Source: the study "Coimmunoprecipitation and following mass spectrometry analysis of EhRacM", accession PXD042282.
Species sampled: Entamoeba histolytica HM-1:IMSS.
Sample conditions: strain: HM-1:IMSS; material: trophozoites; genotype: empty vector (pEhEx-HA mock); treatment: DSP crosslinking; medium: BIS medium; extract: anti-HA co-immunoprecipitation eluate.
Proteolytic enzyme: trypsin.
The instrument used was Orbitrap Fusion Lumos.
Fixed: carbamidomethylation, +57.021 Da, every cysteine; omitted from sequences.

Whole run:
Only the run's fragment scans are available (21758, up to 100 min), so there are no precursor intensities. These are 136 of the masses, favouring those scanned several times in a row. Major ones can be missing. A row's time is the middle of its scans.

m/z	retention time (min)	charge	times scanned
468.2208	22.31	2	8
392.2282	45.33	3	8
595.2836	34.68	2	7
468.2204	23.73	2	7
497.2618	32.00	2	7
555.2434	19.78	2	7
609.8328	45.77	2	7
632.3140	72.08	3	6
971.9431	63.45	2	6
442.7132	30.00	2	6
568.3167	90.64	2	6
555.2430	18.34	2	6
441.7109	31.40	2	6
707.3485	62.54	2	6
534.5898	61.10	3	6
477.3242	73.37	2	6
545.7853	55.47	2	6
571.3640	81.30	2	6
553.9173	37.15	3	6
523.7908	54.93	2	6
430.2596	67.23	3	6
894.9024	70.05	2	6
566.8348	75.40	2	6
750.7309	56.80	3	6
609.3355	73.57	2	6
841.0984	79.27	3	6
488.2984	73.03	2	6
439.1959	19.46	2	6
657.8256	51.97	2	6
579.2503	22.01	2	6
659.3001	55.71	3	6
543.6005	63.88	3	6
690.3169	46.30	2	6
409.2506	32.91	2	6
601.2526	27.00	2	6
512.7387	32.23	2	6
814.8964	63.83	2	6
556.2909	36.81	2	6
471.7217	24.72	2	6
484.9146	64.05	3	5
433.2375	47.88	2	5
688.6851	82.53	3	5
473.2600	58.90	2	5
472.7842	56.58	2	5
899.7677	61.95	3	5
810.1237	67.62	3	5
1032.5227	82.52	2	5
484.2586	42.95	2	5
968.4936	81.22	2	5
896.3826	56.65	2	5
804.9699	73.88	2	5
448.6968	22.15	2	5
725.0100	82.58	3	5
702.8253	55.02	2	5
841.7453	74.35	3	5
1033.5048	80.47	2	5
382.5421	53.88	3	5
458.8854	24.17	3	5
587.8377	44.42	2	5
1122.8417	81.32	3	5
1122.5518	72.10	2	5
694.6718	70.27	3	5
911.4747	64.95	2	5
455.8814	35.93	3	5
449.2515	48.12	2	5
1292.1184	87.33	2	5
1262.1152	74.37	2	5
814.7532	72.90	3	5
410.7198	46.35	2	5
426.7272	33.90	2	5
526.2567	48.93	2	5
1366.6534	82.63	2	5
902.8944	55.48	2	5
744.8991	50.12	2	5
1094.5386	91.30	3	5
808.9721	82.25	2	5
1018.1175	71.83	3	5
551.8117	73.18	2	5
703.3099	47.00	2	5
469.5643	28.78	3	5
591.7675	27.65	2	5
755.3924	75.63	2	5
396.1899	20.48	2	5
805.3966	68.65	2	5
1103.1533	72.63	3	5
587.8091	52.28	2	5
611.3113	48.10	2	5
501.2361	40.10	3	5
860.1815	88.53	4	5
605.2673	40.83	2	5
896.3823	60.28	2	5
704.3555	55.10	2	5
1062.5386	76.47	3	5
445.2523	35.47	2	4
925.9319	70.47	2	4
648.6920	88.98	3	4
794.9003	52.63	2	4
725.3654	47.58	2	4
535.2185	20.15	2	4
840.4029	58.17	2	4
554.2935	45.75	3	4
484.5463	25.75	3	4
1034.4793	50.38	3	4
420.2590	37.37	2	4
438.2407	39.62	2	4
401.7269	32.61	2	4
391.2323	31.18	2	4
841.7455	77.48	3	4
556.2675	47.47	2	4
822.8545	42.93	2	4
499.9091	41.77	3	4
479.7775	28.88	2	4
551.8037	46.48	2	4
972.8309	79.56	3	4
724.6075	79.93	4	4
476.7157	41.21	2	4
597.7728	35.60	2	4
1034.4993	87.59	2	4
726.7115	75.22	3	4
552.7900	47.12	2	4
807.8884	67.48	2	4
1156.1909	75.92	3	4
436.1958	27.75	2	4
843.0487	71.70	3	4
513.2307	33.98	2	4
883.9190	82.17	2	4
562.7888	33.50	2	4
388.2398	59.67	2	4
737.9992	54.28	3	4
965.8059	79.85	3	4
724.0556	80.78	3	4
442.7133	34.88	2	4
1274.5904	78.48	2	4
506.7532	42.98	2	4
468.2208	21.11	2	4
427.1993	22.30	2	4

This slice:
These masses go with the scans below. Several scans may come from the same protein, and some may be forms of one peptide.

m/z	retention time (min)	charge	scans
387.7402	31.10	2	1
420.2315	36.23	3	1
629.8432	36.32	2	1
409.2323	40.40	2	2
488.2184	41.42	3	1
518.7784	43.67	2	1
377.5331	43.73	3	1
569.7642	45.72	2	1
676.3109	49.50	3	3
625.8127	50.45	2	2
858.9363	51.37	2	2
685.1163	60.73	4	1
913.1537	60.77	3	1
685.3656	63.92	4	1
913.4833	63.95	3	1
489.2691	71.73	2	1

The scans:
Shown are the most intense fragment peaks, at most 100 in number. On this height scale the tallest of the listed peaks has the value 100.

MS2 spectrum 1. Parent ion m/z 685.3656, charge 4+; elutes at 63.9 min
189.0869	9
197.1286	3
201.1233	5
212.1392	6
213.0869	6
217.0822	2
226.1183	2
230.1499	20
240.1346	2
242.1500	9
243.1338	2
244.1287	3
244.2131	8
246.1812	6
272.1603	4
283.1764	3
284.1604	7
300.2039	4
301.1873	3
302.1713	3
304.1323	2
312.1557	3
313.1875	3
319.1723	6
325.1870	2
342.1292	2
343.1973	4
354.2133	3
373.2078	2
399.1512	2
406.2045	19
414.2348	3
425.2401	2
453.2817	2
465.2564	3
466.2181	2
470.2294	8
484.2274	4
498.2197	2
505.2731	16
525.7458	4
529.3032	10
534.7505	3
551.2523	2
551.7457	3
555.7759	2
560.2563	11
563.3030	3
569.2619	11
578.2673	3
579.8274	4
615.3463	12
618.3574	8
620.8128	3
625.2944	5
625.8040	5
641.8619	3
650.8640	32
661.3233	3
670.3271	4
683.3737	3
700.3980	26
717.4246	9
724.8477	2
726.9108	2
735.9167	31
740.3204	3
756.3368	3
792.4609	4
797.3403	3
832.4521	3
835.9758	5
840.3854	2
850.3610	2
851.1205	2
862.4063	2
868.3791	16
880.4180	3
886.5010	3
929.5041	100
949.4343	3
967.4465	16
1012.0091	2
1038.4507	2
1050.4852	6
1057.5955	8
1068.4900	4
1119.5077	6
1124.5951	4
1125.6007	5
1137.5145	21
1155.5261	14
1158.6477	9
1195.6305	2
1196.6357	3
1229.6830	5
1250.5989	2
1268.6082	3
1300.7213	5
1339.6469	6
Peptide call: STLEGHN(deam)GAVTSIAVAATKPDVLVSGSR (confidence 0.98)
Protein: Guanine nucleotide-binding protein subunit beta 2-like 1, putative (EHI_110400, C4LU92)
Annotated peaks: 189.0869 is b2 | 201.1233 is internal-VT | 212.1392 is internal-TK-H2O | 213.0869 is internal-PD | 226.1183 is internal-AAT-H2O | 230.1499 is internal-TK | 242.1500 is internal-AVA | 243.1338 is internal-LE | 244.1287 is internal-AAT | 272.1603 is internal-AVT | 283.1764 is internal-ATK-H2O | 284.1604 is b3-H2O | 301.1873 is internal-ATK | 302.1713 is b3 | 312.1557 is internal-PDV | 313.1875 is internal-AVAA | 319.1723 is y3 | 343.1973 is internal-VAAT | 373.2078 is internal-TSIA | 406.2045 is y4 | 425.2401 is internal-PDVL | 465.2564 is y9 2+ | 470.2294 is b5-H2O | 484.2274 is b10 2+ | 505.2731 is y5 | 525.7458 is b11-H2O 2+ | 529.3032 is y10 2+ | 534.7505 is b11 2+ | 569.2619 is b12-H2O 2+ | 578.2673 is b12 2+ | 579.8274 is y11 2+ | 615.3463 is y12 2+ | 618.3574 is y6 | 625.2944 is b6 | 625.8040 is b13-H2O 2+ | 641.8619 is y13-H2O 2+ | 650.8640 is y13 2+ | 661.3233 is b14-H2O 2+ | 670.3271 is b14 2+ | 700.3980 is y14 2+ | 717.4246 is y7 | 726.9108 is y15-H2O 2+ | 735.9167 is y15 2+ | 740.3204 is b7 | 792.4609 is y16 2+ | 797.3403 is b8 | 832.4521 is y8 | 835.9758 is y17 2+ | 840.3854 is a9 | 850.3610 is b9-H2O | 868.3791 is b9 | 886.5010 is y18 2+ | 929.5041 is y9 | 949.4343 is b10-H2O | 967.4465 is b10 | 1050.4852 is b11-H2O | 1057.5955 is y10 | 1068.4900 is b11 | 1137.5145 is b12-H2O | 1155.5261 is b12 | 1158.6477 is y11 | 1229.6830 is y12 | 1250.5989 is b13-H2O | 1268.6082 is b13 | 1300.7213 is y13 | 1339.6469 is b14

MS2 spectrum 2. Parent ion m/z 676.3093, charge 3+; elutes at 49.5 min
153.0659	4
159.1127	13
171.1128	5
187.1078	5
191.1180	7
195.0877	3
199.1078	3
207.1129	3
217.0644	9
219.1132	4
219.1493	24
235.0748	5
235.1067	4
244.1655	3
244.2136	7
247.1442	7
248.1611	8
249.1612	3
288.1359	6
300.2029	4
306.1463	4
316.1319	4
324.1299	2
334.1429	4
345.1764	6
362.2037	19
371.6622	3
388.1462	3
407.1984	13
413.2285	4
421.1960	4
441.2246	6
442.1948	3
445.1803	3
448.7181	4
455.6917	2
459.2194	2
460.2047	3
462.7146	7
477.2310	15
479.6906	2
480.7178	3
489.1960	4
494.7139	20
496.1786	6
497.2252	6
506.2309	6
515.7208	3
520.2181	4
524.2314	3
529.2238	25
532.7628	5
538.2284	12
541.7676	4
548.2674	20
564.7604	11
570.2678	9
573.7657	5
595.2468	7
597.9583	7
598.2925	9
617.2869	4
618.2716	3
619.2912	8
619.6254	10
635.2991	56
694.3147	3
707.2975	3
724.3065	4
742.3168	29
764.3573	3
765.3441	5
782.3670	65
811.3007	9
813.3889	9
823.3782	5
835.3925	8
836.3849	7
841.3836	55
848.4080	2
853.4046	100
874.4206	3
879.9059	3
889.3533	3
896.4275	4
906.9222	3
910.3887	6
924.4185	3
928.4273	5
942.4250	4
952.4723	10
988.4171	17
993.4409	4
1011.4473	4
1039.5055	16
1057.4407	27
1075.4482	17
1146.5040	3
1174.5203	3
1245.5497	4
Peptide call: FVGHEGDVM(ox)SVAFSADNTK (confidence 0.99)
Protein: Guanine nucleotide-binding protein subunit beta 2-like 1, putative (EHI_110400, C4LU92)
Annotated peaks: 159.1127 is internal-SV-CO | 171.1128 is internal-VA | 187.1078 is internal-SV | 191.1180 is internal-AF-CO | 195.0877 is internal-GH | 207.1129 is internal-FS-CO | 217.0644 is internal-M(ox)S-H2O | 219.1132 is internal-AF | 219.1493 is a2 | 235.0748 is internal-M(ox)S | 235.1067 is internal-FS | 247.1442 is b2 | 248.1611 is y2 | 288.1359 is internal-AFS-H2O | 306.1463 is internal-AFS | 316.1319 is internal-VM(ox)S-H2O | 324.1299 is internal-GHE | 334.1429 is internal-VM(ox)S | 345.1764 is y3-NH3 | 362.2037 is y3 | 371.6622 is b7 2+ | 388.1462 is internal-SADN | 413.2285 is a4 | 421.1960 is b8 2+ | 441.2246 is b4 | 459.2194 is y4-H2O | 460.2047 is y4-NH3 | 477.2310 is y4 | 494.7139 is b9 2+ | 529.2238 is b10-H2O 2+ | 538.2284 is b10 2+ | 548.2674 is y5 | 570.2678 is b5 | 617.2869 is y6-H2O | 618.2716 is y6-NH3 | 635.2991 is y6 | 724.3065 is b7-H2O | 742.3168 is b7 | 764.3573 is y7-H2O | 765.3441 is y7-NH3 | 782.3670 is y7 | 813.3889 is a8 | 823.3782 is b8-H2O | 835.3925 is y8-H2O | 836.3849 is y8-NH3 | 841.3836 is b8 | 853.4046 is y8 | 924.4185 is b9-CH4SO | 952.4723 is y9 | 988.4171 is b9 | 1011.4473 is b10-CH4SO | 1039.5055 is y10 | 1057.4407 is b10-H2O | 1075.4482 is b10 | 1174.5203 is b11 | 1245.5497 is b12

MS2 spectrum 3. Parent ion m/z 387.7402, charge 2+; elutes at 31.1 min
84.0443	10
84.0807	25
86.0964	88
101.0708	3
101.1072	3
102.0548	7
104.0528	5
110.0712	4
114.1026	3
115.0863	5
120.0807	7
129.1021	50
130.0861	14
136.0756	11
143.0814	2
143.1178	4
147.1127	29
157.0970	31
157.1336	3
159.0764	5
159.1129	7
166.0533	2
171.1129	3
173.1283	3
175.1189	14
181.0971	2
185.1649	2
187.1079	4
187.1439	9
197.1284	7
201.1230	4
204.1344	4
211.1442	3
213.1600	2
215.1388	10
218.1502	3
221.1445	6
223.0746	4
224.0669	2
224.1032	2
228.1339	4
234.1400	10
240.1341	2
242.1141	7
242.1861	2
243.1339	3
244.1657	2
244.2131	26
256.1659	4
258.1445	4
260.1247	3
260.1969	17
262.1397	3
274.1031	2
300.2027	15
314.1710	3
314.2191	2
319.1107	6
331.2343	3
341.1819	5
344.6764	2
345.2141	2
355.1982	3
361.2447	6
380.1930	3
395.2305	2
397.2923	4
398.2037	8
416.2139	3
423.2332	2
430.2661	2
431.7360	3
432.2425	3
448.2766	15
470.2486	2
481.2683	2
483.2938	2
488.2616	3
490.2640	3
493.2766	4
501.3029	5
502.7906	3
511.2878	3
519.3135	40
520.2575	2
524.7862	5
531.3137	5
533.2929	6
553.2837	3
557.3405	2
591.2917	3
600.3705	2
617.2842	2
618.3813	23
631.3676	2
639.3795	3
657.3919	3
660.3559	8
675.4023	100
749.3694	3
Peptide call: VGVASTIK (confidence 0.99)
Protein: Guanine nucleotide-binding protein subunit beta 2-like 1, putative (EHI_110400, C4LU92)
Annotated peaks: 84.0807 is imm(K-NH3) | 86.0964 is imm(L/I) | 101.1072 is imm(K) | 129.1021 is a2 | 130.0861 is y1-NH3 | 143.1178 is internal-VA-CO | 147.1127 is y1 | 157.0970 is b2 | 159.0764 is internal-AS | 171.1129 is internal-VA | 187.1439 is internal-TI-CO | 197.1284 is internal-TI-H2O | 215.1388 is internal-TI | 228.1339 is internal-GVA | 240.1341 is internal-VAS-H2O | 242.1141 is internal-AST-H2O | 242.1861 is y2-H2O | 256.1659 is b3 | 258.1445 is internal-VAS | 260.1247 is internal-AST | 260.1969 is y2 | 361.2447 is y3 | 430.2661 is y4-H2O | 448.2766 is y4 | 501.3029 is y5-H2O | 519.3135 is y5 | 600.3705 is y6-H2O | 618.3813 is y6 | 657.3919 is y7-H2O | 675.4023 is y7

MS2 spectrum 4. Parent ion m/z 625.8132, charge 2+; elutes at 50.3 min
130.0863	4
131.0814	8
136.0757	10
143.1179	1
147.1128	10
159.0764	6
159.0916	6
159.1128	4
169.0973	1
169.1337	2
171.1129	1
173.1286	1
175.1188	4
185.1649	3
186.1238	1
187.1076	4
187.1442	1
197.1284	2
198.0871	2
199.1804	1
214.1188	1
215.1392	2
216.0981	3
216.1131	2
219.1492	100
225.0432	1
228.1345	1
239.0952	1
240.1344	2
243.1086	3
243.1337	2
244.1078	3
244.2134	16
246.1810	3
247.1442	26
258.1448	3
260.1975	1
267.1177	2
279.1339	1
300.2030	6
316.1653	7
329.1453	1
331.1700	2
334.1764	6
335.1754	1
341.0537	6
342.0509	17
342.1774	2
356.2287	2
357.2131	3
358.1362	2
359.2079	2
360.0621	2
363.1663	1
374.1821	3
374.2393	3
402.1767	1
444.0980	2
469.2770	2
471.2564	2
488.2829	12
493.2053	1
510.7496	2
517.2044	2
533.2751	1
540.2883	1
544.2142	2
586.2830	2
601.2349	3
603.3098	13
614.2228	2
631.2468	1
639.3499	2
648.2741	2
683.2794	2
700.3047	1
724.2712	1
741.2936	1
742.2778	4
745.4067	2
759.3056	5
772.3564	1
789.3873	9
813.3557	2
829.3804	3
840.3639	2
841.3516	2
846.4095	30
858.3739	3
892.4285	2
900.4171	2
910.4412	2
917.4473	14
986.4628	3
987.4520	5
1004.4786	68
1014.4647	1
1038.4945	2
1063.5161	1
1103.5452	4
Peptide call: FVSAGWDNQVK (confidence 0.99)
Protein: Guanine nucleotide-binding protein subunit beta 2-like 1, putative (EHI_110400, C4LU92)
Annotated peaks: 130.0863 is y1-NH3 | 131.0814 is internal-SA-CO | 147.1128 is y1 | 159.0764 is internal-SA | 159.0916 is imm(W) | 159.1128 is internal-VS-CO | 169.0973 is internal-VS-H2O | 187.1076 is internal-VS | 198.0871 is internal-SAG-H2O | 216.0981 is internal-SAG | 216.1131 is internal-GW-CO | 219.1492 is a2 | 228.1345 is internal-QV | 240.1344 is internal-VSA-H2O | 243.1086 is internal-NQ | 244.1078 is internal-GW | 246.1810 is y2 | 247.1442 is b2 | 258.1448 is internal-VSA | 316.1653 is b3-H2O | 334.1764 is b3 | 342.1774 is internal-NQV | 356.2287 is y3-H2O | 357.2131 is y3-NH3 | 358.1362 is internal-DNQ | 374.2393 is y3 | 402.1767 is internal-SAGW | 471.2564 is y4-NH3 | 488.2829 is y4 | 544.2142 is internal-WDNQ | 586.2830 is y5-NH3 | 603.3098 is y5 | 772.3564 is y6-NH3 | 789.3873 is y6 | 829.3804 is y7-NH3 | 846.4095 is y7 | 900.4171 is y8-NH3 | 917.4473 is y8 | 986.4628 is y9-H2O | 987.4520 is y9-NH3 | 1004.4786 is y9 | 1103.5452 is y10

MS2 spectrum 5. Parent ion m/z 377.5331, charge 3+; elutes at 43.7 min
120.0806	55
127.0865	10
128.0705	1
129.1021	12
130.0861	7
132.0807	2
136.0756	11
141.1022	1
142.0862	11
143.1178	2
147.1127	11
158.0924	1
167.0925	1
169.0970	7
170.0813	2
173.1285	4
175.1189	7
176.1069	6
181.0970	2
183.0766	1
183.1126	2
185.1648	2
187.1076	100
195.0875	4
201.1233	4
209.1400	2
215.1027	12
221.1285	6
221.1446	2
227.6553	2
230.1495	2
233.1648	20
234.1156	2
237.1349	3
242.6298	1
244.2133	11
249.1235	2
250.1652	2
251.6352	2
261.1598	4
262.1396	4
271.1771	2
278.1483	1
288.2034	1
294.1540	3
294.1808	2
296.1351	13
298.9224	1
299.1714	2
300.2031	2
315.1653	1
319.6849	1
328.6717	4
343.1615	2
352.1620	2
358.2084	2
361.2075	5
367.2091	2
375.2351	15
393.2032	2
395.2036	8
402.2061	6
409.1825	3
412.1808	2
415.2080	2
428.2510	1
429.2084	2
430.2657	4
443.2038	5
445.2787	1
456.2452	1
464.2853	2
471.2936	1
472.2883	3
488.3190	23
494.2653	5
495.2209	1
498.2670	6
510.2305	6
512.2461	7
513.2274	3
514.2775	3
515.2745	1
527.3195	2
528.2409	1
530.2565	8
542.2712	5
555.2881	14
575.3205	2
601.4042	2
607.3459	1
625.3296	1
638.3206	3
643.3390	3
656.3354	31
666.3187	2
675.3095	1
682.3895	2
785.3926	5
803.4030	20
Peptide call: DVIFTGHVDK (confidence 0.99)
Protein: Guanine nucleotide-binding protein subunit beta 2-like 1, putative (EHI_110400, C4LU92)
Annotated peaks: 120.0806 is imm(F) | 129.1021 is y1-H2O | 130.0861 is y1-NH3 | 147.1127 is y1 | 167.0925 is internal-GH-CO | 187.1076 is a2 | 195.0875 is internal-GH | 209.1400 is internal-HV-CO | 215.1027 is b2 | 221.1285 is internal-FT-CO | 233.1648 is internal-IF-CO | 237.1349 is internal-HV | 249.1235 is internal-FT | 261.1598 is internal-IF | 262.1396 is y2 | 278.1483 is y5 2+ | 294.1540 is internal-GHV | 296.1351 is internal-TGH | 328.6717 is y6 2+ | 352.1620 is internal-HVD | 361.2075 is y3 | 393.2032 is y7-H2O 2+ | 395.2036 is internal-TGHV | 402.2061 is y7 2+ | 409.1825 is internal-GHVD | 443.2038 is internal-FTGH | 498.2670 is y4 | 555.2881 is y5 | 638.3206 is y6-H2O | 656.3354 is y6 | 785.3926 is y7-H2O | 803.4030 is y7

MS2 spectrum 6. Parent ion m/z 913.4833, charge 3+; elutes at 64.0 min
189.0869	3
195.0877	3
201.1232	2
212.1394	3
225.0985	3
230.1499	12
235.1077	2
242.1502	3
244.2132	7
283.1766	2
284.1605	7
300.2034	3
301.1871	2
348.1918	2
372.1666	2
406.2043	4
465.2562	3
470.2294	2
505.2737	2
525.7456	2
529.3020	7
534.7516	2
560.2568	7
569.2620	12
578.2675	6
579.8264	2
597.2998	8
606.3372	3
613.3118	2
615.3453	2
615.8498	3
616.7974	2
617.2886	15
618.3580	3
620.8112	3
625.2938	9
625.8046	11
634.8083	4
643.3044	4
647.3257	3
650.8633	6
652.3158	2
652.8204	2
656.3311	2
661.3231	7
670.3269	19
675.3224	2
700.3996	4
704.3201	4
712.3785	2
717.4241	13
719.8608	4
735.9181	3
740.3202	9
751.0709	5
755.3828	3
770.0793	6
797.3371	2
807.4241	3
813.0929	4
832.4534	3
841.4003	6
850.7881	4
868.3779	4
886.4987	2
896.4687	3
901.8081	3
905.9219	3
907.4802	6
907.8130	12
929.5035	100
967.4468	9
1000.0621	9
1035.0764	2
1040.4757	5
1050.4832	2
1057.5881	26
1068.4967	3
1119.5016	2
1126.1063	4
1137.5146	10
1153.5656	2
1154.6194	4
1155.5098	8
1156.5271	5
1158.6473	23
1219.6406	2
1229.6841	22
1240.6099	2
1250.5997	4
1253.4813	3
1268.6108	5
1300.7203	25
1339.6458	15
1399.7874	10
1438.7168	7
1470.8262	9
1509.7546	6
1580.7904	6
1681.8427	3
The same neutral mass as scan 1, at another charge and at about the same time. The peaks in common include scan 1's y11 2+, y12, y12 2+, y13, y13 2+, y14 2+, y15 2+ and y18 2+.
Peptide call: STLEGHN(deam)GAVTSIAVAATKPDVLVSGSR (confidence 0.99)
Protein: Guanine nucleotide-binding protein subunit beta 2-like 1, putative (EHI_110400, C4LU92)
Annotated peaks: 189.0869 is b2 | 195.0877 is internal-GH | 201.1232 is internal-VT | 212.1394 is internal-TK-H2O | 230.1499 is internal-TK | 242.1502 is internal-AVA | 283.1766 is internal-ATK-H2O | 284.1605 is b3-H2O | 301.1871 is internal-ATK | 406.2043 is y4 | 465.2562 is y9 2+ | 470.2294 is b5-H2O | 505.2737 is y5 | 525.7456 is b11-H2O 2+ | 529.3020 is y10 2+ | 534.7516 is b11 2+ | 569.2620 is b12-H2O 2+ | 578.2675 is b12 2+ | 579.8264 is y11 2+ | 597.2998 is a6 | 606.3372 is y12-H2O 2+ | 615.3453 is y12 2+ | 615.8498 is y12 2+ iso1 | 618.3580 is y6 | 625.2938 is b6 | 625.8046 is b13-H2O 2+ | 634.8083 is b13 2+ | 650.8633 is y13 2+ | 661.3231 is b14-H2O 2+ | 670.3269 is b14 2+ | 700.3996 is y14 2+ | 717.4241 is y7 | 719.8608 is b15 2+ | 735.9181 is y15 2+ | 740.3202 is b7 | 755.3828 is b16 2+ | 797.3371 is b8 | 813.0929 is y25 3+ | 832.4534 is y8 | 850.7881 is y26 3+ | 868.3779 is b9 | 886.4987 is y18 2+ | 896.4687 is b19-H2O 2+ | 907.4802 is precursor-H2O 3+ | 907.8130 is precursor-NH3 3+ | 929.5035 is y9 | 967.4468 is b10 | 1000.0621 is y21 2+ | 1050.4832 is b11-H2O | 1068.4967 is b11 | 1126.1063 is y23 2+ | 1137.5146 is b12-H2O | 1154.6194 is y24 2+ | 1158.6473 is y11 | 1229.6841 is y12 | 1240.6099 is a13 | 1250.5997 is b13-H2O | 1268.6108 is b13 | 1300.7203 is y13 | 1339.6458 is b14 | 1399.7874 is y14 | 1438.7168 is b15 | 1470.8262 is y15 | 1509.7546 is b16 | 1580.7904 is b17 | 1681.8427 is b18

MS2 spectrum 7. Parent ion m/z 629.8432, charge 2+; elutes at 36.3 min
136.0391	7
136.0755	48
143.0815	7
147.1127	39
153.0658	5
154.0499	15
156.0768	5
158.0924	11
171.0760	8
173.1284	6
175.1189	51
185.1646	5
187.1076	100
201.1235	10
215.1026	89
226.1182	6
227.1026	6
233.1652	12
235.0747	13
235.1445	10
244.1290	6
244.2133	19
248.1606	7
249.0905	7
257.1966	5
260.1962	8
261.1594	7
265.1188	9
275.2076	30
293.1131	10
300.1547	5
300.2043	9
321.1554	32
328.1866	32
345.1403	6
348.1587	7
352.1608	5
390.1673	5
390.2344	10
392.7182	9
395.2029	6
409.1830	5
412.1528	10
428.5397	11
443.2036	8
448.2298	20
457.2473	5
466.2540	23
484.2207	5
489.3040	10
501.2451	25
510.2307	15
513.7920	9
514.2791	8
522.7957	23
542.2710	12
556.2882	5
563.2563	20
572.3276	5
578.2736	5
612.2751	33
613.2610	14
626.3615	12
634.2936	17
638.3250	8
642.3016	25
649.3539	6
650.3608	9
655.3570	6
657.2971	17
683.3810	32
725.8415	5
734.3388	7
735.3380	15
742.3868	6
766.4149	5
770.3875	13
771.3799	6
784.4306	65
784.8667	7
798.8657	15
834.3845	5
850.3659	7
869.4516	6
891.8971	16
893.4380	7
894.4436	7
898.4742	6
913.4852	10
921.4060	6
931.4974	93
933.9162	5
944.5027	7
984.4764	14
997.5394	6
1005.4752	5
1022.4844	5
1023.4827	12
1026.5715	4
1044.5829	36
Against scan 5, the neutral mass is about 128.09 Da heavier. Shared peaks include that scan's b2 and y1. Moved by the same mass: scan 5's y2 to 390.2344 (y3 here), y3 to 489.3040 (y4 here), y4 to 626.3615 (y5 here), y5 to 683.3810 (y6 here), y6 to 784.4306 (y7 here).
Peptide call: DVIFTGHVDKK (confidence 0.99)
Protein: Guanine nucleotide-binding protein subunit beta 2-like 1, putative (EHI_110400, C4LU92)
Annotated peaks: 147.1127 is y1 | 187.1076 is a2 | 215.1026 is b2 | 233.1652 is internal-IF-CO | 244.1290 is internal-DK | 257.1966 is y2-H2O | 261.1594 is internal-IF | 275.2076 is y2 | 328.1866 is b3 | 352.1608 is internal-HVD | 390.2344 is y3 | 392.7182 is y7 2+ | 395.2029 is internal-TGHV | 409.1830 is internal-GHVD | 443.2036 is internal-FTGH | 457.2473 is b4-H2O | 466.2540 is y8 2+ | 489.3040 is y4 | 513.7920 is y9-H2O 2+ | 514.2791 is y9-NH3 2+ | 522.7957 is y9 2+ | 572.3276 is y10 2+ | 626.3615 is y5 | 683.3810 is y6 | 742.3868 is a7 | 766.4149 is y7-H2O | 770.3875 is b7 | 784.4306 is y7 | 869.4516 is b8 | 913.4852 is y8-H2O | 931.4974 is y8 | 984.4764 is b9 | 1026.5715 is y9-H2O | 1044.5829 is y9

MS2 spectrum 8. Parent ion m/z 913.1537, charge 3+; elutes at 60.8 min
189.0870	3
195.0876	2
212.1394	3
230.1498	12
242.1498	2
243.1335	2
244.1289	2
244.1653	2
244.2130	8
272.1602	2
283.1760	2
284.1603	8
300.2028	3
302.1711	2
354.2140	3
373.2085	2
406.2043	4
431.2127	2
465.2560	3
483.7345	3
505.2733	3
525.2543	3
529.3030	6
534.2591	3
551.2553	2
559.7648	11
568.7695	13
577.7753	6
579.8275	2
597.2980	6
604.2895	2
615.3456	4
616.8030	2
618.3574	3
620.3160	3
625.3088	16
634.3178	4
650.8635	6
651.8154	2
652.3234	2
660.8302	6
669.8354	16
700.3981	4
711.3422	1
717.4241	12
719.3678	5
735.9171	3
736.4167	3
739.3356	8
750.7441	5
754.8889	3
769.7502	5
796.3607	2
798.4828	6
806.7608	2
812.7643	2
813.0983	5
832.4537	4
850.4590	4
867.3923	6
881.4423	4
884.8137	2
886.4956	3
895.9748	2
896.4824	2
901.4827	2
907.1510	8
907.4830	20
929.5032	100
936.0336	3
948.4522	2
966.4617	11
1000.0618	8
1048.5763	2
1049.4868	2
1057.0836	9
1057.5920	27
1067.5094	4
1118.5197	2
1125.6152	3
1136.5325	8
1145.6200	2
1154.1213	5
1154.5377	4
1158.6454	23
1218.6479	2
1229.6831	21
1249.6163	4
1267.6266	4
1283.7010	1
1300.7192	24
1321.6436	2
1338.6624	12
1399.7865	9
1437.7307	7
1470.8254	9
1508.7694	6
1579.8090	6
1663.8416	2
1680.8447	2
Relative to scan 6, this peptide measures about 0.99 Da lighter. The peaks in common include scan 6's y13, y13 2+, y14, y14 2+, y15, y15 2+, y18 2+ and y21 2+. Moved by the same mass: scan 6's b7 to 739.3356, b8 to 796.3607, b9 to 867.3923, b10 to 966.4617, b11 to 1067.5094.
Peptide call: STLEGHNGAVTSIAVAATKPDVLVSGSR (confidence 0.99)
Protein: Guanine nucleotide-binding protein subunit beta 2-like 1, putative (EHI_110400, C4LU92)
Annotated peaks: 189.0870 is b2 | 195.0876 is internal-GH | 212.1394 is internal-TK-H2O | 230.1498 is internal-TK | 242.1498 is internal-AVA | 243.1335 is internal-LE | 244.1289 is internal-AAT | 272.1602 is internal-AVT | 284.1603 is b3-H2O | 302.1711 is b3 | 373.2085 is internal-TSIA | 406.2043 is y4 | 431.2127 is b4 | 465.2560 is y9 2+ | 483.7345 is b10 2+ | 505.2733 is y5 | 525.2543 is b11-H2O 2+ | 529.3030 is y10 2+ | 534.2591 is b11 2+ | 568.7695 is b12-H2O 2+ | 577.7753 is b12 2+ | 579.8275 is y11 2+ | 615.3456 is y12 2+ | 618.3574 is y6 | 625.3088 is b13-H2O 2+ | 634.3178 is b13 2+ | 650.8635 is y13 2+ | 660.8302 is b14-H2O 2+ | 669.8354 is b14 2+ | 700.3981 is y14 2+ | 711.3422 is a7 | 717.4241 is y7 | 719.3678 is b15 2+ | 735.9171 is y15 2+ | 736.4167 is y15 2+ iso1 | 739.3356 is b7 | 754.8889 is b16 2+ | 796.3607 is b8 | 812.7643 is y25 3+ | 813.0983 is y25 3+ iso1 | 832.4537 is y8 | 850.4590 is y26 3+ | 867.3923 is b9 | 886.4956 is y18 2+ | 895.9748 is b19-H2O 2+ | 896.4824 is b19-H2O 2+ iso1 | 907.1510 is precursor-H2O 3+ | 907.4830 is precursor-NH3 3+ | 929.5032 is y9 | 936.0336 is y19 2+ | 948.4522 is b10-H2O | 966.4617 is b10 | 1000.0618 is y21 2+ | 1048.5763 is y22-NH3 2+ | 1057.0836 is y22 2+ | 1057.5920 is y10 | 1067.5094 is b11 | 1125.6152 is y23 2+ | 1136.5325 is b12-H2O | 1145.6200 is y24-NH3 2+ | 1154.1213 is y24 2+ | 1154.5377 is b12 | 1158.6454 is y11 | 1218.6479 is y25 2+ | 1229.6831 is y12 | 1249.6163 is b13-H2O | 1267.6266 is b13 | 1283.7010 is y13-NH3 | 1300.7192 is y13 | 1321.6436 is b14-NH3 | 1338.6624 is b14 | 1399.7865 is y14 | 1437.7307 is b15 | 1470.8254 is y15 | 1508.7694 is b16 | 1579.8090 is b17 | 1663.8416 is b18-NH3 | 1680.8447 is b18

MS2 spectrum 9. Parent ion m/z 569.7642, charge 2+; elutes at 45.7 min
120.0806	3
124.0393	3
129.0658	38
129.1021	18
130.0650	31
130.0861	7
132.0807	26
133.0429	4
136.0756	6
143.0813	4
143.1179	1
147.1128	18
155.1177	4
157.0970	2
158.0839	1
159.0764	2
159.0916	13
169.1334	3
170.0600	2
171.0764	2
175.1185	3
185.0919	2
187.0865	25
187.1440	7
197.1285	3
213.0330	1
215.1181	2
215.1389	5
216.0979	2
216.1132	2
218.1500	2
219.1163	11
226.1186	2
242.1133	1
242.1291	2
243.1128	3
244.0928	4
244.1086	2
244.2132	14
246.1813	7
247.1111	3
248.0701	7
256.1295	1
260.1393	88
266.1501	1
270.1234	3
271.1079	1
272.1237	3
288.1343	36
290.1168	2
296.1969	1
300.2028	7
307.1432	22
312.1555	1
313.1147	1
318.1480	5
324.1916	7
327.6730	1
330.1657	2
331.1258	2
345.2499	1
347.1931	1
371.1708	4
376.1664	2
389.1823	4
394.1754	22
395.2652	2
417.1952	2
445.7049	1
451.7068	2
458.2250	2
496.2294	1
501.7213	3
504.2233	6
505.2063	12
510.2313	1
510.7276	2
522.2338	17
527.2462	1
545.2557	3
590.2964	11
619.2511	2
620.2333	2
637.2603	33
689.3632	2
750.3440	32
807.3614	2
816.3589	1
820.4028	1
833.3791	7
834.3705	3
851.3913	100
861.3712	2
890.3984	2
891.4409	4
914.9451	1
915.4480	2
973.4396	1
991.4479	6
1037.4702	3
Peptide call: TWTLDQSCK (confidence 0.99)
Protein: Guanine nucleotide-binding protein subunit beta 2-like 1, putative (EHI_110400, C4LU92)
Annotated peaks: 129.1021 is y1-H2O | 130.0861 is y1-NH3 | 133.0429 is imm(C(cam)) | 147.1128 is y1 | 159.0916 is imm(W) | 187.1440 is internal-TL-CO | 197.1285 is internal-TL-H2O | 215.1389 is internal-TL | 216.0979 is internal-QS | 244.0928 is internal-DQ | 248.0701 is internal-SC | 260.1393 is a2 | 270.1234 is b2-H2O | 288.1343 is b2 | 290.1168 is y2-NH3 | 307.1432 is y2 | 312.1555 is internal-TLD-H2O | 313.1147 is internal-DQS-H2O | 330.1657 is internal-TLD | 331.1258 is internal-DQS | 371.1708 is b3-H2O | 376.1664 is y3-H2O | 389.1823 is b3 | 394.1754 is y3 | 417.1952 is y7-H2O 2+ | 458.2250 is internal-TLDQ | 504.2233 is y4-H2O | 505.2063 is y4-NH3 | 510.2313 is y8-H2O 2+ | 510.7276 is y8-NH3 2+ | 522.2338 is y4 | 619.2511 is y5-H2O | 620.2333 is y5-NH3 | 637.2603 is y5 | 750.3440 is y6 | 833.3791 is y7-H2O | 834.3705 is y7-NH3 | 851.3913 is y7 | 1037.4702 is y8

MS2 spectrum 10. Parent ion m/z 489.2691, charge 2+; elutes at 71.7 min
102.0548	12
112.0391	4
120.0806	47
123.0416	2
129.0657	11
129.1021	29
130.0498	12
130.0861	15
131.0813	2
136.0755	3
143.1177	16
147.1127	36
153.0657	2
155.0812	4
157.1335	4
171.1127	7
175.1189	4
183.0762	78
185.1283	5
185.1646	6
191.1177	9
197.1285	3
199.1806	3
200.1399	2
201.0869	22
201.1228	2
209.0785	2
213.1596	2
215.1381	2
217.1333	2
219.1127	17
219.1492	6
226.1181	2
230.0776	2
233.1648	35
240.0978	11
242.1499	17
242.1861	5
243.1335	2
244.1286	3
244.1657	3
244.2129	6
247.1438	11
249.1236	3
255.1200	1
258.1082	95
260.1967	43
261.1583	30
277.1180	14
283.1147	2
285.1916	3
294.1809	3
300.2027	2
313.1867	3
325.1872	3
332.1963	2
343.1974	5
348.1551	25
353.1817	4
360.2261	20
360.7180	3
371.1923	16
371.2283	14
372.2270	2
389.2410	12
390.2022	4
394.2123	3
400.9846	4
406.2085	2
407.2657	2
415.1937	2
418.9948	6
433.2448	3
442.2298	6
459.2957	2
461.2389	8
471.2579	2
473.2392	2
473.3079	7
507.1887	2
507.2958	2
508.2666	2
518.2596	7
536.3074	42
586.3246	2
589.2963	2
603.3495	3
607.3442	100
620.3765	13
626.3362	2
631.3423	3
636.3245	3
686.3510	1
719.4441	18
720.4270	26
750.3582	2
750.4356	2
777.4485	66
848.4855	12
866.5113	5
Peptide call: (ac)-SAGLAFELK (confidence 0.99)
Protein: Guanine nucleotide-binding protein subunit beta 2-like 1, putative (EHI_110400, C4LU92)
Annotated peaks: 102.0548 is a1 | 120.0806 is imm(F) | 129.0657 is internal-AG | 129.1021 is y1-H2O | 130.0498 is b1 | 130.0861 is y1-NH3 | 143.1177 is internal-GL-CO | 147.1127 is y1 | 157.1335 is internal-LA-CO | 171.1127 is internal-GL | 183.0762 is b2-H2O | 185.1283 is internal-LA | 191.1177 is internal-AF-CO | 201.0869 is b2 | 215.1381 is internal-EL-CO | 219.1127 is internal-AF | 240.0978 is b3-H2O | 242.1499 is internal-AGL | 242.1861 is y2-H2O | 243.1335 is internal-EL | 249.1236 is internal-FE-CO | 258.1082 is b3 | 260.1967 is y2 | 277.1180 is internal-FE | 313.1867 is internal-AGLA | 332.1963 is internal-LAF | 343.1974 is a4 | 348.1551 is internal-AFE | 353.1817 is b4-H2O | 360.7180 is y6 2+ | 371.1923 is b4 | 371.2283 is y3-H2O | 389.2410 is y3 | 390.2022 is internal-FEL | 442.2298 is b5 | 461.2389 is internal-LAFE | 536.3074 is y4 | 589.2963 is b6 | 607.3442 is y5 | 720.4270 is y6 | 777.4485 is y7 | 848.4855 is y8

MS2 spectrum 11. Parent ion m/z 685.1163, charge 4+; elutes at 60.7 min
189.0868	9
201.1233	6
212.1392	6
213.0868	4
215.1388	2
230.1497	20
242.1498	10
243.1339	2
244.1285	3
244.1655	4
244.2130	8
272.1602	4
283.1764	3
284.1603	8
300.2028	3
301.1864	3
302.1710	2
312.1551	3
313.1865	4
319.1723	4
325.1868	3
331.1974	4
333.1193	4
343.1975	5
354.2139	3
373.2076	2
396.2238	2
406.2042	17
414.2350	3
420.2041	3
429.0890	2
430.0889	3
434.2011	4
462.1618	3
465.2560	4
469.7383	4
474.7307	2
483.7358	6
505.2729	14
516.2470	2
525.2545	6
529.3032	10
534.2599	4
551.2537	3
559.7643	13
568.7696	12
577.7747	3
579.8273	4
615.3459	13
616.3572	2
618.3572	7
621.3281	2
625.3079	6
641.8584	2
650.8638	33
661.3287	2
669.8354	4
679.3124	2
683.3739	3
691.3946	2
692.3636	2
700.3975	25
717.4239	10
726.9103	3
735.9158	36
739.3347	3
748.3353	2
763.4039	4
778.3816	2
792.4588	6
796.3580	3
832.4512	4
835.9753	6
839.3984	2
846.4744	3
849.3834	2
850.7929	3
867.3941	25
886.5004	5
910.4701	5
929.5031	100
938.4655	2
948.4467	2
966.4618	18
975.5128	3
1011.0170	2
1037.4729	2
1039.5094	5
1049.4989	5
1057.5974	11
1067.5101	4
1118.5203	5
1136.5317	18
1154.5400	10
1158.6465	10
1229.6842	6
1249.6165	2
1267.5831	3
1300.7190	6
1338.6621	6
The same neutral mass as scan 8, at another charge and at about the same time. Recurring here: scan 8's y11 2+, y12, y12 2+, y13, y13 2+, y14 2+, y15 2+ and y18 2+.
Peptide call: STLEGHNGAVTSIAVAATKPDVLVSGSR (confidence 0.99)
Protein: Guanine nucleotide-binding protein subunit beta 2-like 1, putative (EHI_110400, C4LU92)
Annotated peaks: 189.0868 is b2 | 201.1233 is internal-VT | 212.1392 is internal-TK-H2O | 213.0868 is internal-PD | 215.1388 is internal-TL | 230.1497 is internal-TK | 242.1498 is internal-AVA | 243.1339 is internal-LE | 244.1285 is internal-AAT | 272.1602 is internal-AVT | 283.1764 is internal-ATK-H2O | 284.1603 is b3-H2O | 301.1864 is internal-ATK | 302.1710 is b3 | 312.1551 is internal-PDV | 313.1865 is internal-AVAA | 319.1723 is y3 | 343.1975 is internal-VAAT | 373.2076 is internal-TSIA | 406.2042 is y4 | 434.2011 is b9 2+ | 465.2560 is y9 2+ | 474.7307 is b10-H2O 2+ | 483.7358 is b10 2+ | 505.2729 is y5 | 525.2545 is b11-H2O 2+ | 529.3032 is y10 2+ | 534.2599 is b11 2+ | 568.7696 is b12-H2O 2+ | 577.7747 is b12 2+ | 579.8273 is y11 2+ | 615.3459 is y12 2+ | 618.3572 is y6 | 625.3079 is b13-H2O 2+ | 641.8584 is y13-H2O 2+ | 650.8638 is y13 2+ | 661.3287 is b14-NH3 2+ | 669.8354 is b14 2+ | 691.3946 is y14-H2O 2+ | 700.3975 is y14 2+ | 717.4239 is y7 | 726.9103 is y15-H2O 2+ | 735.9158 is y15 2+ | 739.3347 is b7 | 792.4588 is y16 2+ | 796.3580 is b8 | 832.4512 is y8 | 835.9753 is y17 2+ | 839.3984 is a9 | 849.3834 is b9-H2O | 867.3941 is b9 | 886.5004 is y18 2+ | 929.5031 is y9 | 938.4655 is a10 | 948.4467 is b10-H2O | 966.4618 is b10 | 1011.0170 is b21 2+ | 1039.5094 is a11 | 1049.4989 is b11-H2O | 1057.5974 is y10 | 1067.5101 is b11 | 1136.5317 is b12-H2O | 1154.5400 is b12 | 1158.6465 is y11 | 1229.6842 is y12 | 1249.6165 is b13-H2O | 1300.7190 is y13 | 1338.6621 is b14

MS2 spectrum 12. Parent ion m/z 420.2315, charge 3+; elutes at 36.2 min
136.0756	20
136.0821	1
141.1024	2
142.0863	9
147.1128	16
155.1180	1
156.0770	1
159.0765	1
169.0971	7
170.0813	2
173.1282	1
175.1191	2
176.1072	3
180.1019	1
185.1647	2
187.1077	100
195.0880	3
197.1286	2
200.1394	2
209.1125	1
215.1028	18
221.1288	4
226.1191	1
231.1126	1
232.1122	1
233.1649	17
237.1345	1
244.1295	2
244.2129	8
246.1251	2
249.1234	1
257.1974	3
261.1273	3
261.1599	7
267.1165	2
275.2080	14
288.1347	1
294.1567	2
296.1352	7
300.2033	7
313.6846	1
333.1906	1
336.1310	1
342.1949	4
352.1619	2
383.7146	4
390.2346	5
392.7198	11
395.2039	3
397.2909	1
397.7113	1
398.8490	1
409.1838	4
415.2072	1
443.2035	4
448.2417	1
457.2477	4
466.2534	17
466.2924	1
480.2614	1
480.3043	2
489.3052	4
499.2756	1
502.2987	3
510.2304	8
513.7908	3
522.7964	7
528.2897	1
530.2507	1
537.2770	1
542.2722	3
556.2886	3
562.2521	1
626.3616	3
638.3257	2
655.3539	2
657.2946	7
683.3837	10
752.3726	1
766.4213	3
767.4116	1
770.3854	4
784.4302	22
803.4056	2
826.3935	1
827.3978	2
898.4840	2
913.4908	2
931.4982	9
The same neutral mass as scan 7, in a different charge state and at about the same time. Shared peaks include scan 7's y4, y5, y6, y7, y7 2+, y8, y8 2+ and y9 2+.
Peptide call: DVIFTGHVDKK (confidence 0.99)
Protein: Guanine nucleotide-binding protein subunit beta 2-like 1, putative (EHI_110400, C4LU92)
Annotated peaks: 147.1128 is y1 | 159.0765 is internal-TG | 187.1077 is a2 | 195.0880 is internal-GH | 215.1028 is b2 | 221.1288 is internal-FT-CO | 231.1126 is internal-FT-H2O | 233.1649 is internal-IF-CO | 237.1345 is internal-HV | 244.1295 is internal-DK | 249.1234 is internal-FT | 257.1974 is y2-H2O | 261.1599 is internal-IF | 275.2080 is y2 | 294.1567 is internal-GHV | 296.1352 is internal-TGH | 313.6846 is y5 2+ | 333.1906 is y6-H2O 2+ | 342.1949 is y6 2+ | 352.1619 is internal-HVD | 383.7146 is y7-H2O 2+ | 390.2346 is y3 | 392.7198 is y7 2+ | 395.2039 is internal-TGHV | 409.1838 is internal-GHVD | 443.2035 is internal-FTGH | 457.2477 is b4-H2O | 466.2534 is y8 2+ | 489.3052 is y4 | 513.7908 is y9-H2O 2+ | 522.7964 is y9 2+ | 626.3616 is y5 | 683.3837 is y6 | 752.3726 is b7-H2O | 766.4213 is y7-H2O | 767.4116 is y7-NH3 | 770.3854 is b7 | 784.4302 is y7 | 913.4908 is y8-H2O | 931.4982 is y8

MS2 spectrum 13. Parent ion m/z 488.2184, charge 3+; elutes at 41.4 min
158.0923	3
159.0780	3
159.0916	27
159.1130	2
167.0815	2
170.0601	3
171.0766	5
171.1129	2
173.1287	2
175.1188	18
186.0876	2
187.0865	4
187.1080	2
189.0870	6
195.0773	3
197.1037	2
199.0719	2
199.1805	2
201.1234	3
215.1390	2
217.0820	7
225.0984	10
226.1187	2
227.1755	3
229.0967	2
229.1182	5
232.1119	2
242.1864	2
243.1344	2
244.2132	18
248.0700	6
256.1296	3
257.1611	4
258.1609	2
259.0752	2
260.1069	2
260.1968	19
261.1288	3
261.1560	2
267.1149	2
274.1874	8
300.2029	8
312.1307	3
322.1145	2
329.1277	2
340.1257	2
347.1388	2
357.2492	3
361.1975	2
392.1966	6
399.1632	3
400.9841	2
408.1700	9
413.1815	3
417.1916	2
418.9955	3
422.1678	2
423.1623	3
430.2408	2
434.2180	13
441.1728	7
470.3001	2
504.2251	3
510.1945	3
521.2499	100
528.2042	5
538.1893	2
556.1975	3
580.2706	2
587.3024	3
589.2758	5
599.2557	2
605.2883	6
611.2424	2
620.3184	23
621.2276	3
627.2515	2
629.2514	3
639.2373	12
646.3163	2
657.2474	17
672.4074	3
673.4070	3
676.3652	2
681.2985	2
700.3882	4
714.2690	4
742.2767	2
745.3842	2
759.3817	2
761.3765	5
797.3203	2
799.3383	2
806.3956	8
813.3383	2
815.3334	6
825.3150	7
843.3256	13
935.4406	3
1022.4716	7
Peptide call: TDSHSEWVSCVR (confidence 0.99)
Protein: Guanine nucleotide-binding protein subunit beta 2-like 1, putative (EHI_110400, C4LU92)
Annotated peaks: 158.0923 is y1-NH3 | 159.0916 is imm(W) | 159.1130 is internal-VS-CO | 175.1188 is y1 | 187.1080 is internal-VS | 189.0870 is a2 | 197.1037 is internal-SH-CO | 199.0719 is b2-H2O | 217.0820 is b2 | 225.0984 is internal-SH | 232.1119 is internal-CV-CO | 248.0700 is internal-SC | 257.1611 is y2-NH3 | 260.1069 is internal-CV | 261.1288 is y4 2+ | 274.1874 is y2 | 312.1307 is internal-SHS | 322.1145 is internal-DSH-H2O | 329.1277 is b6 2+ | 340.1257 is internal-DSH | 347.1388 is internal-VSC | 417.1916 is y3-NH3 | 422.1678 is b7 2+ | 423.1623 is b4-H2O | 434.2180 is y3 | 441.1728 is b4 | 504.2251 is y4-NH3 | 510.1945 is b5-H2O | 521.2499 is y4 | 528.2042 is b5 | 580.2706 is y9 2+ | 620.3184 is y5 | 629.2514 is a6 | 639.2373 is b6-H2O | 657.2474 is b6 | 681.2985 is y11 2+ | 806.3956 is y6 | 815.3334 is a7 | 825.3150 is b7-H2O | 843.3256 is b7 | 935.4406 is y7 | 1022.4716 is y8

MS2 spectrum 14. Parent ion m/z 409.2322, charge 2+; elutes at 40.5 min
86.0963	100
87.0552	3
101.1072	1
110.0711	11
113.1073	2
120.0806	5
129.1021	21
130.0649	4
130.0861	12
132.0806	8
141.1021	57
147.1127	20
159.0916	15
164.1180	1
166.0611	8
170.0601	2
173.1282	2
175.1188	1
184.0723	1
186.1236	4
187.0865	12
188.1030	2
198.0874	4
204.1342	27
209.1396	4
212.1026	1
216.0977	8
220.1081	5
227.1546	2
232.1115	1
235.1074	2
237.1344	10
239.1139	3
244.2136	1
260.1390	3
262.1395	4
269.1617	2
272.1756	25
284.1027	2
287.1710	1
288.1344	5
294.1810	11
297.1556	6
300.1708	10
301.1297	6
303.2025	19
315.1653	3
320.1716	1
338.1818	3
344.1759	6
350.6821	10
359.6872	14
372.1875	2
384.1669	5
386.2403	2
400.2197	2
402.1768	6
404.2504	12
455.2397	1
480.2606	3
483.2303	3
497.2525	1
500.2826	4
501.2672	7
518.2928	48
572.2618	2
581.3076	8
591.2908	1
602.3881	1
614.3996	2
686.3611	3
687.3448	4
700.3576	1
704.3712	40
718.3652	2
Peptide call: LWNTVGK (confidence 0.99)
Protein: Guanine nucleotide-binding protein subunit beta 2-like 1, putative (EHI_110400, C4LU92)
Annotated peaks: 86.0963 is imm(L/I) | 87.0552 is imm(N) | 101.1072 is imm(K) | 129.1021 is y1-H2O | 130.0861 is y1-NH3 | 147.1127 is y1 | 159.0916 is imm(W) | 186.1236 is y2-H2O | 188.1030 is internal-NT-CO | 198.0874 is internal-NT-H2O | 204.1342 is y2 | 216.0977 is internal-NT | 272.1756 is a2 | 297.1556 is internal-NTV-H2O | 300.1708 is b2 | 301.1297 is internal-WN | 303.2025 is y3 | 315.1653 is internal-NTV | 344.1759 is y6-NH3 2+ | 372.1875 is internal-NTVG | 384.1669 is internal-WNT-H2O | 386.2403 is y4-H2O | 402.1768 is internal-WNT | 404.2504 is y4 | 497.2525 is b4-H2O | 500.2826 is y5-H2O | 501.2672 is y5-NH3 | 518.2928 is y5 | 686.3611 is y6-H2O | 687.3448 is y6-NH3 | 704.3712 is y6

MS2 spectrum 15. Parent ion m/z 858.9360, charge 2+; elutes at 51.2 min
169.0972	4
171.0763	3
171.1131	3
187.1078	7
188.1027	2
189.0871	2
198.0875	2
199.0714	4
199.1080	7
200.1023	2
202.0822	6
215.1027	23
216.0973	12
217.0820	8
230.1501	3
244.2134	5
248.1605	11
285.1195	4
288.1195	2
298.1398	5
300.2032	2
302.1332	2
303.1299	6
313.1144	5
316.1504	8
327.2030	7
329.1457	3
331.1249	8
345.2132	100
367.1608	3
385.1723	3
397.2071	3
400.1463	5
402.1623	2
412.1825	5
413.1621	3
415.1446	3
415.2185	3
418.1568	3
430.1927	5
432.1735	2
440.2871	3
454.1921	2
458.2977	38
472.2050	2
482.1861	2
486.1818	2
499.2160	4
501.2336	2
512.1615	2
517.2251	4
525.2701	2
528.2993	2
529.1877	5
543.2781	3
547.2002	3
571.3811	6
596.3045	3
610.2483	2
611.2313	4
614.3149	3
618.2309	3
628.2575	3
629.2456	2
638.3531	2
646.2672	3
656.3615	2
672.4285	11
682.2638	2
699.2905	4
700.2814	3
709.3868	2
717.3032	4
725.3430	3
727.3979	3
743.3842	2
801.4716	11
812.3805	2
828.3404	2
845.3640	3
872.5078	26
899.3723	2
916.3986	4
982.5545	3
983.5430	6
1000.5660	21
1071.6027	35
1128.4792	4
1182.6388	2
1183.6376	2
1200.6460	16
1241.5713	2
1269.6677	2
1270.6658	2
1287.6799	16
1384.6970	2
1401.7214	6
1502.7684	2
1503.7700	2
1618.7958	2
Peptide call: VDTNSEAQAETILPTK (confidence 0.99)
Protein: Guanine nucleotide-binding protein subunit beta 2-like 1, putative (EHI_110400, C4LU92)
Annotated peaks: 171.1131 is internal-PT-CO | 187.1078 is a2 | 188.1027 is internal-TN-CO | 189.0871 is internal-DT-CO | 198.0875 is internal-TN-H2O | 199.0714 is internal-DT-H2O | 199.1080 is internal-PT | 200.1023 is internal-AQ | 202.0822 is internal-NS | 215.1027 is b2 | 216.0973 is internal-TN | 217.0820 is internal-DT | 230.1501 is y2-H2O | 248.1605 is y2 | 285.1195 is internal-TNS-H2O | 288.1195 is internal-SEA | 298.1398 is b3-H2O | 302.1332 is internal-AET | 303.1299 is internal-TNS | 313.1144 is internal-DTN-H2O | 316.1504 is b3 | 327.2030 is y3-H2O | 329.1457 is internal-EAQ | 331.1249 is internal-DTN | 345.2132 is y3 | 402.1623 is internal-NSEA | 412.1825 is b4-H2O | 413.1621 is b4-NH3 | 415.2185 is internal-AETI | 418.1568 is internal-DTNS | 430.1927 is b4 | 432.1735 is internal-TNSE | 440.2871 is y4-H2O | 458.2977 is y4 | 499.2160 is b5-H2O | 517.2251 is b5 | 571.3811 is y5 | 628.2575 is b6-H2O | 629.2456 is b6-NH3 | 646.2672 is b6 | 672.4285 is y6 | 699.2905 is b7-H2O | 700.2814 is b7-NH3 | 717.3032 is b7 | 801.4716 is y7 | 828.3404 is b8-NH3 | 845.3640 is b8 | 872.5078 is y8 | 899.3723 is b9-NH3 | 916.3986 is b9 | 982.5545 is y9-H2O | 983.5430 is y9-NH3 | 1000.5660 is y9 | 1071.6027 is y10 | 1128.4792 is b11-H2O | 1182.6388 is y11-H2O | 1183.6376 is y11-H2O iso1 | 1200.6460 is y11 | 1241.5713 is b12-H2O | 1269.6677 is y12-H2O | 1270.6658 is y12-H2O iso1 | 1287.6799 is y12 | 1384.6970 is y13-NH3 | 1401.7214 is y13 | 1502.7684 is y14 | 1503.7700 is y14 iso1

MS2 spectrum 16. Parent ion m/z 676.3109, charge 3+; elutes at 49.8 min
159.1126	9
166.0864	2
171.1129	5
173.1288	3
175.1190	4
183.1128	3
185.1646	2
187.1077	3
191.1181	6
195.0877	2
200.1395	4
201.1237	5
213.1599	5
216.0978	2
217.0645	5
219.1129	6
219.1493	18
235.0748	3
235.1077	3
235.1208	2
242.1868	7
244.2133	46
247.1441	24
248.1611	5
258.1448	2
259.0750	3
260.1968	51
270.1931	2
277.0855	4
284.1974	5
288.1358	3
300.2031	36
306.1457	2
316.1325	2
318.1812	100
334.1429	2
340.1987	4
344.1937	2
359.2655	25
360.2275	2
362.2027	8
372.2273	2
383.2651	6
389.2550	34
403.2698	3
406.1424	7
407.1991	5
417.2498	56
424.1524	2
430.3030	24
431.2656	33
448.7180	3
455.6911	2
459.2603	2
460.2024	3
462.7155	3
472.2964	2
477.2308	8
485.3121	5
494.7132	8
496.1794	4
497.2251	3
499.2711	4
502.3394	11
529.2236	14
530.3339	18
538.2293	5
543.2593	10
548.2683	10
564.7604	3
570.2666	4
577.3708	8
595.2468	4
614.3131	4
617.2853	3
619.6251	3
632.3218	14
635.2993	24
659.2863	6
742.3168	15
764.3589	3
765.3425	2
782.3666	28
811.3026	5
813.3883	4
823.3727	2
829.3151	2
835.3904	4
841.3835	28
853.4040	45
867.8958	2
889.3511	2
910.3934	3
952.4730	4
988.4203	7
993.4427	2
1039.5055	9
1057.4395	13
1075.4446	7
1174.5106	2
The same precursor as scan 2 and at about the same time. Recurring here: scan 2's y3, y4, y5, y6, y7, y8, y9 and y10.
Peptide call: FVGHEGDVM(ox)SVAFSADNTK (confidence 0.99)
Protein: Guanine nucleotide-binding protein subunit beta 2-like 1, putative (EHI_110400, C4LU92)
Annotated peaks: 219.1493 is a2 | 247.1441 is b2 | 248.1611 is y2 | 258.1448 is internal-SVA | 288.1358 is internal-AFS-H2O | 306.1457 is internal-AFS | 316.1325 is internal-VM(ox)S-H2O | 318.1812 is internal-VAF | 334.1429 is internal-VM(ox)S | 344.1937 is y3-H2O | 362.2027 is y3 | 460.2024 is y4-NH3 | 477.2308 is y4 | 494.7132 is b9 2+ | 529.2236 is b10-H2O 2+ | 538.2293 is b10 2+ | 548.2683 is y5 | 570.2666 is b5 | 617.2853 is y6-H2O | 635.2993 is y6 | 742.3168 is b7 | 764.3589 is y7-H2O | 765.3425 is y7-NH3 | 782.3666 is y7 | 813.3883 is a8 | 823.3727 is b8-H2O | 835.3904 is y8-H2O | 841.3835 is b8 | 853.4040 is y8 | 952.4730 is y9 | 988.4203 is b9 | 1039.5055 is y10 | 1057.4395 is b10-H2O | 1075.4446 is b10 | 1174.5106 is b11

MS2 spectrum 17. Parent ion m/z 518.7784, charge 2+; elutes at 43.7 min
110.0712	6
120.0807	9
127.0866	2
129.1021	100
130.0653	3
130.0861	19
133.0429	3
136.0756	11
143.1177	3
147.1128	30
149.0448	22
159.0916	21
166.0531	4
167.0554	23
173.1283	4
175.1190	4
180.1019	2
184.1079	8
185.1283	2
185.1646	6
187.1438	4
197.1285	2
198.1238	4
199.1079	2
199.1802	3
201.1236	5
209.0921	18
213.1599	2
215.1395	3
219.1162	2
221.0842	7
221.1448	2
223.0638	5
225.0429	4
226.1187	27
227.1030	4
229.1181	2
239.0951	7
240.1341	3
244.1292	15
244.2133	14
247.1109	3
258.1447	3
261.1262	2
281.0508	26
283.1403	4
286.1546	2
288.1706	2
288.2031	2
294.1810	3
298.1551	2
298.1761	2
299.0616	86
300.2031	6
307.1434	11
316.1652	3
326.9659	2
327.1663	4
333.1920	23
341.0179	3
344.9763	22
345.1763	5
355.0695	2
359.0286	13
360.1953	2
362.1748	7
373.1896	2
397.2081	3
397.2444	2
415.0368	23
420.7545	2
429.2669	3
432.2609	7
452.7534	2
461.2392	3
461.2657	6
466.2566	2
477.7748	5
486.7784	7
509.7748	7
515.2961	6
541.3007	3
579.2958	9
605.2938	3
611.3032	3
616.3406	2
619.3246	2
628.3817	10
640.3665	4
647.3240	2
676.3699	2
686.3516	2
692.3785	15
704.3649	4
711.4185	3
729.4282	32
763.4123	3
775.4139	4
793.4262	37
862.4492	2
Peptide call: DKTLM(ox)VWK (confidence 0.99)
Protein: Guanine nucleotide-binding protein subunit beta 2-like 1, putative (EHI_110400, C4LU92)
Annotated peaks: 129.1021 is y1-H2O | 130.0861 is y1-NH3 | 147.1128 is y1 | 159.0916 is imm(W) | 226.1187 is b2-H2O | 227.1030 is b2-NH3 | 244.1292 is b2 | 316.1652 is y2-NH3 | 327.1663 is b3-H2O | 333.1920 is y2 | 345.1763 is b3 | 360.1953 is internal-LM(ox)V | 362.1748 is internal-TLM(ox) | 429.2669 is y7-CH4SO 2+ | 432.2609 is y3 | 452.7534 is y7-NH3 2+ | 461.2392 is internal-TLM(ox)V | 461.2657 is y7 2+ | 486.7784 is precursor-CH4SO 2+ | 509.7748 is precursor-H2O 2+ | 515.2961 is y4-CH4SO | 541.3007 is b5-CH4SO | 579.2958 is y4 | 605.2938 is b5 | 628.3817 is y5-CH4SO | 640.3665 is b6-CH4SO | 676.3699 is a6 | 686.3516 is b6-H2O | 692.3785 is y5 | 704.3649 is b6 | 729.4282 is y6-CH4SO | 775.4139 is y6-H2O | 793.4262 is y6

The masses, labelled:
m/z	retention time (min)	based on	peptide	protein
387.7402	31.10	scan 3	VGVASTIK	Guanine nucleotide-binding protein subunit beta 2-like 1, putative (C4LU92)
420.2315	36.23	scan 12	DVIFTGHVDKK	Guanine nucleotide-binding protein subunit beta 2-like 1, putative (C4LU92)
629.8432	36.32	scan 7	DVIFTGHVDKK	Guanine nucleotide-binding protein subunit beta 2-like 1, putative (C4LU92)
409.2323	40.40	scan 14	LWNTVGK	Guanine nucleotide-binding protein subunit beta 2-like 1, putative (C4LU92)
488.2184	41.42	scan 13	TDSHSEWVSCVR	Guanine nucleotide-binding protein subunit beta 2-like 1, putative (C4LU92)
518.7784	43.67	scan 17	DKTLM(ox)VWK	Guanine nucleotide-binding protein subunit beta 2-like 1, putative (C4LU92)
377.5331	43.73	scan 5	DVIFTGHVDK	Guanine nucleotide-binding protein subunit beta 2-like 1, putative (C4LU92)
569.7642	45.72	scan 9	TWTLDQSCK	Guanine nucleotide-binding protein subunit beta 2-like 1, putative (C4LU92)
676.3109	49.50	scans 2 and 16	FVGHEGDVM(ox)SVAFSADNTK	Guanine nucleotide-binding protein subunit beta 2-like 1, putative (C4LU92)
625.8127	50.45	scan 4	FVSAGWDNQVK	Guanine nucleotide-binding protein subunit beta 2-like 1, putative (C4LU92)
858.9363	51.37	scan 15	VDTNSEAQAETILPTK	Guanine nucleotide-binding protein subunit beta 2-like 1, putative (C4LU92)
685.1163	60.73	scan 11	STLEGHNGAVTSIAVAATKPDVLVSGSR	Guanine nucleotide-binding protein subunit beta 2-like 1, putative (C4LU92)
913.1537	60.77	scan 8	STLEGHNGAVTSIAVAATKPDVLVSGSR	Guanine nucleotide-binding protein subunit beta 2-like 1, putative (C4LU92)
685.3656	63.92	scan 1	STLEGHN(deam)GAVTSIAVAATKPDVLVSGSR	Guanine nucleotide-binding protein subunit beta 2-like 1, putative (C4LU92)
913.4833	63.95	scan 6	STLEGHN(deam)GAVTSIAVAATKPDVLVSGSR	Guanine nucleotide-binding protein subunit beta 2-like 1, putative (C4LU92)
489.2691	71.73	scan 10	(ac)-SAGLAFELK	Guanine nucleotide-binding protein subunit beta 2-like 1, putative (C4LU92)

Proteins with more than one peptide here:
- Scans 1, 2, 3, 4, 5, 6, 7, 8, 9, 10, 11, 12, 13, 14, 15, 16 and 17: 12 peptides of Guanine nucleotide-binding protein subunit beta 2-like 1, putative (EHI_110400, C4LU92). These scans cover residues 2-62, 106-124, 136-142, 149-160, 170-189, 295-305 and 311-318 of its 321 residues.